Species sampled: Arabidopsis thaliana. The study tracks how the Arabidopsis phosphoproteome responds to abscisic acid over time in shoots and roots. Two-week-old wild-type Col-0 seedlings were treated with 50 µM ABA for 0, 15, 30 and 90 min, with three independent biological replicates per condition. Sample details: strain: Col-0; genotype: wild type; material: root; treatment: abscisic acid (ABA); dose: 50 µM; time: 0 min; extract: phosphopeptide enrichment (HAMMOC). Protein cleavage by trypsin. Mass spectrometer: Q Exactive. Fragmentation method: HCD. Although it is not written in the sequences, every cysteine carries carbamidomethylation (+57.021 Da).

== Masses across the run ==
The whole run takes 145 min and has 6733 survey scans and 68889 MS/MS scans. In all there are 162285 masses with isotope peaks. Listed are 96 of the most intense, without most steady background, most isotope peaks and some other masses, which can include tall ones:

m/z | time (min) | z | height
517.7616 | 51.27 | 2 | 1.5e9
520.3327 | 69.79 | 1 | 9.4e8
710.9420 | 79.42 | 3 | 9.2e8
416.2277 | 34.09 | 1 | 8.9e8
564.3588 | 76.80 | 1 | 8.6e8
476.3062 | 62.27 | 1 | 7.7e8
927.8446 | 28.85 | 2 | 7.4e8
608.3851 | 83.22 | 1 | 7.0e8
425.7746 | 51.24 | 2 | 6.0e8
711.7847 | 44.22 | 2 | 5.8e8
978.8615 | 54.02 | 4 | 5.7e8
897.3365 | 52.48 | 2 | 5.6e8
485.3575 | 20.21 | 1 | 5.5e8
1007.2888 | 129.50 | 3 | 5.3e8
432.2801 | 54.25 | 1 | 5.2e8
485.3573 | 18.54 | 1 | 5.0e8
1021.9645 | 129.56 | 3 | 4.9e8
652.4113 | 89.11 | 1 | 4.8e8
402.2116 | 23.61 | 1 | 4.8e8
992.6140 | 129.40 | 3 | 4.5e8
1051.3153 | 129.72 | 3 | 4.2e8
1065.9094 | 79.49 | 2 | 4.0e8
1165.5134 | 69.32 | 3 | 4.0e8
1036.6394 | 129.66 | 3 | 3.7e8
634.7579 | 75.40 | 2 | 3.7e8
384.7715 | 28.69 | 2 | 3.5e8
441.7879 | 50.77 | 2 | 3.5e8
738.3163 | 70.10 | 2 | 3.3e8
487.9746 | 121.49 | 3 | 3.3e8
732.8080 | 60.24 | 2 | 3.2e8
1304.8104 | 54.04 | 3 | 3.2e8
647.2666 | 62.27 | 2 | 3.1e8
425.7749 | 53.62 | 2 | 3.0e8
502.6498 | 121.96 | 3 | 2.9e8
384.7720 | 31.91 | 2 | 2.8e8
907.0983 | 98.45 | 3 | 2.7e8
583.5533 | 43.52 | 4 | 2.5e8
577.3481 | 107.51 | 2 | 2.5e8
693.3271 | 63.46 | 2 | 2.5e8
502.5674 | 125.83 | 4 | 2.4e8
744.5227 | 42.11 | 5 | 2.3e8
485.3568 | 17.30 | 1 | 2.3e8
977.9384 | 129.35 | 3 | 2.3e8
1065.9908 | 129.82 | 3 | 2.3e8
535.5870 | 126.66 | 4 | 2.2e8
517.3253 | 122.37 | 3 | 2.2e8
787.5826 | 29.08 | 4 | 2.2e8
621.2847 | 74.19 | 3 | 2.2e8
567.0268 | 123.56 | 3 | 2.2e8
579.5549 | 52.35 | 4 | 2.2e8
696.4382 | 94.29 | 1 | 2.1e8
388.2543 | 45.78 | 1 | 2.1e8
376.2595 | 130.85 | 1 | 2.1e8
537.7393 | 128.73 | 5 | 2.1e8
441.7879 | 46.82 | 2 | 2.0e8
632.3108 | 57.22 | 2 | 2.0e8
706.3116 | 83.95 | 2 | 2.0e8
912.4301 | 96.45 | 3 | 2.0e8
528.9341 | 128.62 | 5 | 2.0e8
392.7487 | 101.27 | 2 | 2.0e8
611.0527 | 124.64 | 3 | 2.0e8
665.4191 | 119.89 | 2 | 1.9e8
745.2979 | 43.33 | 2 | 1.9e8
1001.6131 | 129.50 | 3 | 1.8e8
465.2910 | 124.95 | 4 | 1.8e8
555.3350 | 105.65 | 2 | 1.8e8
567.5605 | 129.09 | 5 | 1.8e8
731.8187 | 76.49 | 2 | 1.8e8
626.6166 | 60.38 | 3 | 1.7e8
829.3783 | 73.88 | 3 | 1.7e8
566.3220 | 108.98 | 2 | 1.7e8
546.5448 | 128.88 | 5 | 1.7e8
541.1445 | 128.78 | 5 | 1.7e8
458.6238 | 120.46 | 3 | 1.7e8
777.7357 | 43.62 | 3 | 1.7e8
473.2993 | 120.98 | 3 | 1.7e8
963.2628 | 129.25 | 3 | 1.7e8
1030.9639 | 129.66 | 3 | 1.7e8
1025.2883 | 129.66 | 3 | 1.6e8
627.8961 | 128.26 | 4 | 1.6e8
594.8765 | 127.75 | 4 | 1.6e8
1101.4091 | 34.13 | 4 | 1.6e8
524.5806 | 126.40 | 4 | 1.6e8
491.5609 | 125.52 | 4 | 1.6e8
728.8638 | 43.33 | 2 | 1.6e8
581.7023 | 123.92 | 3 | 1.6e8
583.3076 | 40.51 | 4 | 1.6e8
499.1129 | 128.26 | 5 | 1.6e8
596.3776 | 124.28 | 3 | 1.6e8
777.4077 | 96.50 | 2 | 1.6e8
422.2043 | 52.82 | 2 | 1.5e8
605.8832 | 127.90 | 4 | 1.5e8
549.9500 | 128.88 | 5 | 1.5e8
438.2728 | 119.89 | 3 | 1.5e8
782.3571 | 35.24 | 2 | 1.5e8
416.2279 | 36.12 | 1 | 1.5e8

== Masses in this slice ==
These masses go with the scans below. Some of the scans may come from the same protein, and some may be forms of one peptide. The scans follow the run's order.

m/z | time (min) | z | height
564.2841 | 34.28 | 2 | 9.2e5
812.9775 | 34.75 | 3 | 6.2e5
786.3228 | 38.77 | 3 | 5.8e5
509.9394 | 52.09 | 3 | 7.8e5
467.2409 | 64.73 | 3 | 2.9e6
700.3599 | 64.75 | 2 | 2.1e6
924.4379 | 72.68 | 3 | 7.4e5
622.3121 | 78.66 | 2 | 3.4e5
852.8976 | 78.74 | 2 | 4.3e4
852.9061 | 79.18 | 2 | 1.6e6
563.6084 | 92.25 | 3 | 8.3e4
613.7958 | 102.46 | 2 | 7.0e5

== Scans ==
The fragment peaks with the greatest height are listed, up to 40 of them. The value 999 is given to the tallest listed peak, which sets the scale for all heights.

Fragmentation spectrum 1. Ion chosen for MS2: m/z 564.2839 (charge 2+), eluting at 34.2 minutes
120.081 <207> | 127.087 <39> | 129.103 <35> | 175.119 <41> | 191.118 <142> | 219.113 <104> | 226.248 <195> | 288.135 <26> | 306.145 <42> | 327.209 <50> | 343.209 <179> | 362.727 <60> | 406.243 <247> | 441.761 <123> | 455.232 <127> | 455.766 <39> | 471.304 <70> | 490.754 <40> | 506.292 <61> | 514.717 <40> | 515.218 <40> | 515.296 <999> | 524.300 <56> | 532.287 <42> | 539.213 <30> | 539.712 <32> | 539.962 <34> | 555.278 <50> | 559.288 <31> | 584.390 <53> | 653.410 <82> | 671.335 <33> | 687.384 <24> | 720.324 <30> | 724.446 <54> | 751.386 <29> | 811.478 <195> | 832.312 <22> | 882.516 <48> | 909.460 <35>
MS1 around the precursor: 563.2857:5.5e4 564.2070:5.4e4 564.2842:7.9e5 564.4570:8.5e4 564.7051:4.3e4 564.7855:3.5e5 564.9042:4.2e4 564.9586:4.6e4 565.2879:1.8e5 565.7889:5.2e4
Rank 1: FASAS[Phospho]LKPAR - confident
Source protein: Coiled-coil domain-containing protein SCD2 (SCD2, Q8RWD5)
Annotation:
175.119  y1
343.209  y3
471.304  y4
584.390  y5
751.386  y6
909.460  y8
455.232  y8^2+
490.754  y9^2+
219.113  b2
306.145  b3
653.410  y6-H3PO4
327.209  y6-H3PO4^2+
724.446  y7-H3PO4
362.727  y7-H3PO4^2+
811.478  y8-H3PO4
406.243  y8-H3PO4^2+
882.516  y9-H3PO4
441.761  y9-H3PO4^2+
288.135  b3-H2O
559.288  b6-H3PO4
687.384  b7-H3PO4
191.118  a2
515.296  precursor-H3PO4^2+
555.278  precursor-H2O^2+
120.081  imm(F)

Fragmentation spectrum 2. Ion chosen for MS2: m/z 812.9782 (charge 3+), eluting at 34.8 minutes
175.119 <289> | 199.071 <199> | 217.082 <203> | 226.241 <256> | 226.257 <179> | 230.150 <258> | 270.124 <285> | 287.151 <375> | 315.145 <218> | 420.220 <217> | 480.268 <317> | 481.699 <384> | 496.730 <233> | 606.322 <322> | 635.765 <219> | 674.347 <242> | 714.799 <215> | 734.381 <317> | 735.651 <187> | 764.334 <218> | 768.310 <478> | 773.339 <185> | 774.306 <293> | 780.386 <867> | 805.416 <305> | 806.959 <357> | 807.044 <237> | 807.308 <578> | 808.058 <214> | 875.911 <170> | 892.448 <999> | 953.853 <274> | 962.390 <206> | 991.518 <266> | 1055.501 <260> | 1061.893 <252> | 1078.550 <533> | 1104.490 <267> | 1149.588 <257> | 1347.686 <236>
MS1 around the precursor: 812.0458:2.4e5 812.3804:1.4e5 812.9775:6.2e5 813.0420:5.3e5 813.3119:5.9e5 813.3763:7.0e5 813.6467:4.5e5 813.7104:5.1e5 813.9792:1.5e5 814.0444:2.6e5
Rank 1: QWSESSNSTEATS[Phospho]PAM[Oxidation]S[Phospho]PAHR - possible; or QWSES[Phospho]SNSTEATSPAM[Oxidation]S[Phospho]PAHR - unlikely; or QWSESS[Phospho]NSTEATSPAM[Oxidation]S[Phospho]PAHR - unlikely; or QWSESSNSTEAT[Phospho]SPAM[Oxidation]S[Phospho]PAHR - unlikely
The doubt is over which residue is modified.
Source protein: Coiled-coil domain-containing protein SCD2 (SCD2, Q8RWD5), if the peptide is right
Annotation (best match):
175.119  y1
480.268  y4
962.390  y8
481.699  y8^2+
953.853  y17^2+
1061.893  y19^2+
315.145  b2
287.151  a2
807.308  precursor-NH3^3+

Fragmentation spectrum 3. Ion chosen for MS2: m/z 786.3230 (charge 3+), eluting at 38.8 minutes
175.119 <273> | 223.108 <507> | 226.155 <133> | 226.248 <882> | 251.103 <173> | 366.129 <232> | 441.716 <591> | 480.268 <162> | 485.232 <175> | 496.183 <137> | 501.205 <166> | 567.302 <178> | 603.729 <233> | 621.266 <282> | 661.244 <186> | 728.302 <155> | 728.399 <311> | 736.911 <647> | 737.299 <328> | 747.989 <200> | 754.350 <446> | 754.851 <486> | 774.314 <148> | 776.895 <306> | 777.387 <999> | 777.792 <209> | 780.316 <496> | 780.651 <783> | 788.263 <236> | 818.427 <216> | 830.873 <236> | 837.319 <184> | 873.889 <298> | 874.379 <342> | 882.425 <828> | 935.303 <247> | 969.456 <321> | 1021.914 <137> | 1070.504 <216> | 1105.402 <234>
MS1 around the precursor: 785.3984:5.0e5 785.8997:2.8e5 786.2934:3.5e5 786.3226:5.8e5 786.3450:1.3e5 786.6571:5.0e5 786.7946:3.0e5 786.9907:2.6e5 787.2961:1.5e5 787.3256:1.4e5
Rank 1: QWS[Phospho]ESSNSTEATSPAM[Oxidation]SPAHR - possible; or QWSES[Phospho]SNSTEATSPAM[Oxidation]SPAHR - unlikely; or QWSESS[Phospho]NSTEATSPAM[Oxidation]SPAHR - unlikely; or QWSESSNS[Phospho]TEATSPAM[Oxidation]SPAHR - unlikely
The doubt is over which residue is modified.
Source protein: Coiled-coil domain-containing protein SCD2 (SCD2, Q8RWD5)
Annotation (best match):
175.119  y1
480.268  y4
567.302  y5
882.425  y8
441.716  y8^2+
969.456  y9
485.232  y9^2+
1070.504  y10
873.889  y17^2+
1021.914  y19^2+
818.427  y8-CH4SO
780.316  precursor-H2O^3+
780.651  precursor-NH3^3+

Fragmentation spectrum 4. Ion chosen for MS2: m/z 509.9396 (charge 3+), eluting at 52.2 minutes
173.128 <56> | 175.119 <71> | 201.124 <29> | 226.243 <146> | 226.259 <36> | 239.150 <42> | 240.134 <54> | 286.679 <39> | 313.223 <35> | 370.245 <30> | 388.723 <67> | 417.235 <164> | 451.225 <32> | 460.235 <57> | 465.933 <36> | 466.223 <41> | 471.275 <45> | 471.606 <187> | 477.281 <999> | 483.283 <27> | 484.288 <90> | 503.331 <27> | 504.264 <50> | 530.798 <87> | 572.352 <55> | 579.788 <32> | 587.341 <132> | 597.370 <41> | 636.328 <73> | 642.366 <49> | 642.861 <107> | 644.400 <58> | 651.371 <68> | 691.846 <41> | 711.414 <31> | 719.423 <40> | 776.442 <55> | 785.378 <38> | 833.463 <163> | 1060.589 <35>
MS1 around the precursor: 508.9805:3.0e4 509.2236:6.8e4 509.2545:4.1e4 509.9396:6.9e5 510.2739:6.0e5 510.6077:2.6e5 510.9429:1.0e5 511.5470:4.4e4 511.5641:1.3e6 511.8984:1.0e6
Rank 1: KQLGGIGGFS[Phospho]TVKR - probable
Source protein: Coiled-coil domain-containing protein SCD2 (SCD2, Q8RWD5)
Annotation:
175.119  y1
503.331  y4
466.223  y8^2+
579.788  y11^2+
636.328  y12^2+
370.245  b3
484.288  b5
597.370  b6
711.414  b8
572.352  y5-H3PO4
286.679  y5-H3PO4^2+
719.423  y6-H3PO4
776.442  y7-H3PO4
388.723  y7-H3PO4^2+
833.463  y8-H3PO4
417.235  y8-H3PO4^2+
1060.589  y11-H3PO4
530.798  y11-H3PO4^2+
587.341  y12-H3PO4^2+
651.371  y13-H3PO4^2+
691.846  y13-NH3^2+
239.150  b2-H2O
240.134  b2-NH3
477.281  precursor-H3PO4^3+
504.264  precursor-NH3^3+
173.128  internal-TV-CO
201.124  internal-TV

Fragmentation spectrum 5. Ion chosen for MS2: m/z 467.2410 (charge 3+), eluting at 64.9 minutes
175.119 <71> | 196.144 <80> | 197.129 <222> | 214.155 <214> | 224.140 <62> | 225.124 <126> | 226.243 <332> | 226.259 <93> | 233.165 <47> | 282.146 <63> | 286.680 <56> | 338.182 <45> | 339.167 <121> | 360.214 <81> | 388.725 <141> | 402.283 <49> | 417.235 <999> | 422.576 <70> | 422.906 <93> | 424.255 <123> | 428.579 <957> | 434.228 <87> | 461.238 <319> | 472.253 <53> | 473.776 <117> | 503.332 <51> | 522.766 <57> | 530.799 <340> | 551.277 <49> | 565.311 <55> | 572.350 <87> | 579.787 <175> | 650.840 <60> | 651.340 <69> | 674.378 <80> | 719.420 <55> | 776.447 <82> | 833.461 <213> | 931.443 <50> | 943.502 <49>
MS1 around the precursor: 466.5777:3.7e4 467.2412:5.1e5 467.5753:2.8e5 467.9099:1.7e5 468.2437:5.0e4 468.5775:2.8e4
Compared with scan 4, this peptide measures about 128.10 Da lighter. Shared peaks include scan 4's y1, y4 and y11^2+.
Rank 1: QLGGIGGFS[Phospho]TVKR - probable
Source protein: Coiled-coil domain-containing protein SCD2 (SCD2, Q8RWD5)
Annotation:
175.119  y1
402.283  y3
503.332  y4
931.443  y8
522.766  y9^2+
551.277  y10^2+
579.787  y11^2+
572.350  y5-H3PO4
286.680  y5-H3PO4^2+
719.420  y6-H3PO4
360.214  y6-H3PO4^2+
776.447  y7-H3PO4
388.725  y7-H3PO4^2+
833.461  y8-H3PO4
417.235  y8-H3PO4^2+
473.776  y9-H3PO4^2+
530.799  y11-H3PO4^2+
224.140  b2-H2O
225.124  b2-NH3
282.146  b3-NH3
338.182  b4-H2O
339.167  b4-NH3
565.311  b7-H2O
214.155  a2
461.238  precursor-H2O^3+

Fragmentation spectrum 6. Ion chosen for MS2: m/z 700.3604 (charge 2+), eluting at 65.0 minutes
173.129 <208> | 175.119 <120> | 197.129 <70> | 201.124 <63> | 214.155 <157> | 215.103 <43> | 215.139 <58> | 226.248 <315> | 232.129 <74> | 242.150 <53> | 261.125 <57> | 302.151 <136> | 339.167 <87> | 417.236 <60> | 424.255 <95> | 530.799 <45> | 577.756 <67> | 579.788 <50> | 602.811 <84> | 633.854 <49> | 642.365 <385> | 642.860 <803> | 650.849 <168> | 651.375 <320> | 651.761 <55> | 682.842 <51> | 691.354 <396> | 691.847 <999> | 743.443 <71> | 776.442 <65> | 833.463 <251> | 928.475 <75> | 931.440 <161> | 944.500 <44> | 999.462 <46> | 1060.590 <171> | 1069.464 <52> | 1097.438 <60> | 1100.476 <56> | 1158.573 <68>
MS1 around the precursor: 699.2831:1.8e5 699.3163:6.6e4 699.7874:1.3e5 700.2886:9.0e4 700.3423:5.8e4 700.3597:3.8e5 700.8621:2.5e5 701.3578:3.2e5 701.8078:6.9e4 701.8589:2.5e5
Same neutral mass as scan 5, at another charge and at about the same time. The peaks in common include scan 5's y1, y8 and y11^2+.
Rank 1: QLGGIGGFS[Phospho]TVKR - possible; or QLGGIGGFST[Phospho]VKR - unlikely
The doubt is over which residue is modified.
Source protein: Coiled-coil domain-containing protein SCD2 (SCD2, Q8RWD5)
Annotation (best match):
175.119  y1
931.440  y8
1158.573  y11
579.788  y11^2+
242.150  b2
776.442  y7-H3PO4
833.463  y8-H3PO4
417.236  y8-H3PO4^2+
1060.590  y11-H3PO4
530.799  y11-H3PO4^2+
339.167  b4-NH3
214.155  a2
651.375  precursor-H3PO4^2+
691.354  precursor-H2O^2+
691.847  precursor-NH3^2+
173.129  internal-TV-CO
201.124  internal-TV

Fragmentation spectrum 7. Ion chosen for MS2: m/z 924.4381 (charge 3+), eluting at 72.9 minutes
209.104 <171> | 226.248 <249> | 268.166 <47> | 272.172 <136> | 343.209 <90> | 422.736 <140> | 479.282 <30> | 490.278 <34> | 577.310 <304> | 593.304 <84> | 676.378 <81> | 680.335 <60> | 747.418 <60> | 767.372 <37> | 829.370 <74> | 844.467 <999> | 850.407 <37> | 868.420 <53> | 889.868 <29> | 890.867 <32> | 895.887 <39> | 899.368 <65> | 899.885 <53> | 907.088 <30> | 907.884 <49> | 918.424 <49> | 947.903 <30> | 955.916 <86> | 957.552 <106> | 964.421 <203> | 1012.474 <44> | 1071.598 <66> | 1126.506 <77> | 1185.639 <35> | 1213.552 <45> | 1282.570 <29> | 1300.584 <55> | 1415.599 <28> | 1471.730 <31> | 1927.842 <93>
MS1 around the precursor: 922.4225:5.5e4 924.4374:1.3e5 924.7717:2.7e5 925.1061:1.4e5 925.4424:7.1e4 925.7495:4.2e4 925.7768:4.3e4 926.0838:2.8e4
Rank 1: HAPSSISSTGSNSSN[Deamidated]GNNNLPAVSFAPR - probable
Source protein: Coiled-coil domain-containing protein SCD2 (SCD2, Q8RWD5)
Annotation:
272.172  y2
343.209  y3
490.278  y4
577.310  y5
676.378  y6
747.418  y7
844.467  y8
422.736  y8^2+
957.552  y9
479.282  y9^2+
1071.598  y10
1185.639  y11
1471.730  y14
209.104  b2
593.304  b6
680.335  b7
767.372  b8
868.420  b9
1012.474  b11
1126.506  b12
1213.552  b13
1300.584  b14
1415.599  b15
907.884  b19^2+
1927.842  b20
964.421  b20^2+
850.407  b9-H2O
1282.570  b14-H2O
899.368  b19-NH3^2+
955.916  b20-NH3^2+
918.424  precursor-H2O^3+
268.166  internal-PAV

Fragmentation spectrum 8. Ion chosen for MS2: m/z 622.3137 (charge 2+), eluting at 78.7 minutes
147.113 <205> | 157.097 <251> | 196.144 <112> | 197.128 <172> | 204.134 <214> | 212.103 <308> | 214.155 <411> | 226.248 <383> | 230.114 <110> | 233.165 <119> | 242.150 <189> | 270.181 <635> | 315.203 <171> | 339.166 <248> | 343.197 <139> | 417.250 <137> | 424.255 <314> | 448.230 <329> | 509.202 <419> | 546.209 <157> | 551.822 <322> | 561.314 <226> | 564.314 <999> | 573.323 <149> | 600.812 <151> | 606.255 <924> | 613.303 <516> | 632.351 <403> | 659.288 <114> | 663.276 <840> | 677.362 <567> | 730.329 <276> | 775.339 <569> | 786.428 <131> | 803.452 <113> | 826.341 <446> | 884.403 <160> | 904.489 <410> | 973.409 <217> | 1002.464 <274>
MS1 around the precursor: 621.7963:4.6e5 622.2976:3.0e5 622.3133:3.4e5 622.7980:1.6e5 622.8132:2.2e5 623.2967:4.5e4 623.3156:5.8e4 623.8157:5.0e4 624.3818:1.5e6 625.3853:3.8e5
Rank 1: QLGGIGGFS[Phospho]TVK - possible; or QLGGIGGFST[Phospho]VK - unlikely
The doubt is over which residue is modified.
Source protein: Coiled-coil domain-containing protein SCD2 (SCD2, Q8RWD5)
Annotation (best match):
147.113  y1
775.339  y7
1002.464  y10
242.150  b2
677.362  y7-H3PO4
904.489  y10-H3PO4
339.166  b4-NH3
214.155  a2
573.323  precursor-H3PO4^2+
613.303  precursor-H2O^2+

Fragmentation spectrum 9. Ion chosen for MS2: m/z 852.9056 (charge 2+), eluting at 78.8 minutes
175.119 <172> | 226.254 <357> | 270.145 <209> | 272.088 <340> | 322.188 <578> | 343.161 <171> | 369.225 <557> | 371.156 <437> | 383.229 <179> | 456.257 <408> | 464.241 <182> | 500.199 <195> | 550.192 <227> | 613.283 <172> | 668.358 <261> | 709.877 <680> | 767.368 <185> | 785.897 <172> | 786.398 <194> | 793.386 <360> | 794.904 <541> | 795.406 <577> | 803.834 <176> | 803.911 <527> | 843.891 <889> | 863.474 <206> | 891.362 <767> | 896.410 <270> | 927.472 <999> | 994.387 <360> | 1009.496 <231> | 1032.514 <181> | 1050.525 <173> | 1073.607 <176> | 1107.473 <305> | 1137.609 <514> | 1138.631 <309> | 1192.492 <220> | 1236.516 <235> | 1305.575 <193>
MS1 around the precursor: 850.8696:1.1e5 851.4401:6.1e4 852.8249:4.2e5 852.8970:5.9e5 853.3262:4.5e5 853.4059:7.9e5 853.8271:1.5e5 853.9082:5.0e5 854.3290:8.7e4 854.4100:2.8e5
Rank 1: STT[Phospho]PTPIPNLM[Oxidation]PPSR - likely
Source protein: Coiled-coil domain-containing protein SCD2 (SCD2, Q8RWD5), if the peptide is right
Annotation:
175.119  y1
456.257  y4
927.472  y8
464.241  y8^2+
1137.609  y10
668.358  y12^2+
863.474  y8-CH4SO
1073.607  y10-CH4SO
709.877  y13-H3PO4^2+
550.192  b5-H2O
803.911  precursor-H3PO4^2+

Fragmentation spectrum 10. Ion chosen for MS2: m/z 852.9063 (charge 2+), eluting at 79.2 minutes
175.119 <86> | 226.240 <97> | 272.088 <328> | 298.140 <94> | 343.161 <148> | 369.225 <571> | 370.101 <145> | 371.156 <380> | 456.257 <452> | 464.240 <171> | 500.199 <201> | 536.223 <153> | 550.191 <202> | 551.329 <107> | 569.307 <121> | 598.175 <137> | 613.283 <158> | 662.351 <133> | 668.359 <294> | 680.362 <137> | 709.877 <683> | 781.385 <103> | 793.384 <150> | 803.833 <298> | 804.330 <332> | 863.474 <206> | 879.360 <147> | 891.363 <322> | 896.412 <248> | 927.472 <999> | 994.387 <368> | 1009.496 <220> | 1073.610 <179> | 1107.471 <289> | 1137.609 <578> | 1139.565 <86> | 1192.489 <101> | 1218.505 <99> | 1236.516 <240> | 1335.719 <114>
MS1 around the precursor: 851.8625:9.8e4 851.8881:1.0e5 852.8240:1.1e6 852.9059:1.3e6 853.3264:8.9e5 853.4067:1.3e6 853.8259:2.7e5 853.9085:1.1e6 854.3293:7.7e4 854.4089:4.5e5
Rank 1: STT[Phospho]PTPIPNLM[Oxidation]PPSR - likely; or S[Phospho]TTPTPIPNLM[Oxidation]PPSR - unlikely
The doubt is over which residue is modified.
Source protein: Coiled-coil domain-containing protein SCD2 (SCD2, Q8RWD5)
Annotation (best match):
175.119  y1
456.257  y4
927.472  y8
464.240  y8^2+
1137.609  y10
569.307  y10^2+
1335.719  y12
668.359  y12^2+
370.101  b3
863.474  y8-CH4SO
1073.610  y10-CH4SO
709.877  y13-H3PO4^2+
550.191  b5-H2O
680.362  b7-H3PO4

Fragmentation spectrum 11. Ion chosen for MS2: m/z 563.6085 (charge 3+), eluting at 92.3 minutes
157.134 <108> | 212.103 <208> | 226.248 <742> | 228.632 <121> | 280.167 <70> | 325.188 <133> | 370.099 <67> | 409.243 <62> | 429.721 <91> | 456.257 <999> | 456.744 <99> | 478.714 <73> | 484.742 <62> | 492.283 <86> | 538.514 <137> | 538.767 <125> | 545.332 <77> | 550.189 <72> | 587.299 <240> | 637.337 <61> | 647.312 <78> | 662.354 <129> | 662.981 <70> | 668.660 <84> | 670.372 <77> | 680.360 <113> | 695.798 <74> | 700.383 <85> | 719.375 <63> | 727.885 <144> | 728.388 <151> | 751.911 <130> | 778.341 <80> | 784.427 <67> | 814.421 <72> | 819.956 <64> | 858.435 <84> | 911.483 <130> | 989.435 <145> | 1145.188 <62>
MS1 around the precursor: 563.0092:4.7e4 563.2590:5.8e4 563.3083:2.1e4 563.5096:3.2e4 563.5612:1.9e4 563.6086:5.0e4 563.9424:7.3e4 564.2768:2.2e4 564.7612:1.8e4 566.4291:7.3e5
Rank 1: STT[Phospho]PTPIPNLMPPSR - unlikely; or S[Phospho]TTPTPIPNLMPPSR - unlikely; or STTPT[Phospho]PIPNLMPPSR - unlikely; or ST[Phospho]TPTPIPNLMPPSR - unlikely
The doubt is over which residue is modified.
Source protein: Coiled-coil domain-containing protein SCD2 (SCD2, Q8RWD5)
Annotation (best match):
456.257  y4
228.632  y4^2+
587.299  y5
700.383  y6
814.421  y7
911.483  y8
370.099  b3
778.341  b7
989.435  b9
550.189  b5-H2O
680.360  b7-H3PO4
325.188  internal-IPN
409.243  internal-PTPI

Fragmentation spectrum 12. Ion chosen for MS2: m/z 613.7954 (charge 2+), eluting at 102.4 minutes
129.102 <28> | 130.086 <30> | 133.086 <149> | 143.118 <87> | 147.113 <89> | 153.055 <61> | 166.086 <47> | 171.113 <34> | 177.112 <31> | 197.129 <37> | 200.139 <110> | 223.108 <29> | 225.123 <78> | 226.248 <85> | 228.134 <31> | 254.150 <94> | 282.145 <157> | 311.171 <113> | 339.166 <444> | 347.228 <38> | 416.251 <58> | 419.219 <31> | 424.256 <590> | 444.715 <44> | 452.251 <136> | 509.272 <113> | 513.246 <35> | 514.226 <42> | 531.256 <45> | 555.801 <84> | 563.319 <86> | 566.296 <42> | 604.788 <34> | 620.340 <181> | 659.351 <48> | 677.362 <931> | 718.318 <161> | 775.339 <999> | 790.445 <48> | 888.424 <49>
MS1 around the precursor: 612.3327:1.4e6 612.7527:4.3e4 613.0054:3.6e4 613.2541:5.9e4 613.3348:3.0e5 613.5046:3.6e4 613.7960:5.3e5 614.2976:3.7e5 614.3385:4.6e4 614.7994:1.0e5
Rank 1: [Gln->pyro-Glu]-QLGGIGGFS[Phospho]TVK - confident
Source protein: Coiled-coil domain-containing protein SCD2 (SCD2, Q8RWD5)
Annotation:
147.113  y1
347.228  y3
514.226  y4
718.318  y6
775.339  y7
888.424  y8
444.715  y8^2+
225.123  b2
282.145  b3
339.166  b4
452.251  b5
509.272  b6
566.296  b7
129.102  y1-H2O
130.086  y1-NH3
416.251  y4-H3PO4
563.319  y5-H3PO4
620.340  y6-H3PO4
677.362  y7-H3PO4
790.445  y8-H3PO4
197.129  a2
254.150  a3
311.171  a4
424.256  a5
604.788  precursor-H2O^2+
143.118  internal-LG-CO
171.113  internal-LG
228.134  internal-LGG

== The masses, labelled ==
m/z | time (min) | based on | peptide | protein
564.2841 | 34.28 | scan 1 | FASAS[Phospho]LKPAR | SCD2
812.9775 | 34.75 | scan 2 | QWSESSNSTEATS[Phospho]PAM[Oxidation]S[Phospho]PAHR (only a guess) | SCD2, if the peptide is right
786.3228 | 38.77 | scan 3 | QWS[Phospho]ESSNSTEATSPAM[Oxidation]SPAHR (site uncertain) | SCD2
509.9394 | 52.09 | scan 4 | KQLGGIGGFS[Phospho]TVKR | SCD2
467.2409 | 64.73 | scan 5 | QLGGIGGFS[Phospho]TVKR | SCD2
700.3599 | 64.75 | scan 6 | QLGGIGGFS[Phospho]TVKR (site uncertain) | SCD2
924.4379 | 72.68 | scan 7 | HAPSSISSTGSNSSN[Deamidated]GNNNLPAVSFAPR | SCD2
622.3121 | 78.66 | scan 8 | QLGGIGGFS[Phospho]TVK (site uncertain) | SCD2
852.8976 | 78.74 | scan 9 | STT[Phospho]PTPIPNLM[Oxidation]PPSR (uncertain) | SCD2, if the peptide is right
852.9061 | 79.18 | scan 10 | STT[Phospho]PTPIPNLM[Oxidation]PPSR (site uncertain) | SCD2
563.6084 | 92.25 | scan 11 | STT[Phospho]PTPIPNLMPPSR (site uncertain) | SCD2
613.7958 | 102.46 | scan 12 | [Gln->pyro-Glu]-QLGGIGGFS[Phospho]TVK | SCD2

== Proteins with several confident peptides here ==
- Scans 1, 3, 4, 5, 6, 7, 8, 10, 11 and 12: 7 peptides of Coiled-coil domain-containing protein SCD2 (SCD2, Q8RWD5). These scans cover residues 14-48, 88-125 and 159-173 of its 577 residues. Scans 2 and 9 may belong here too.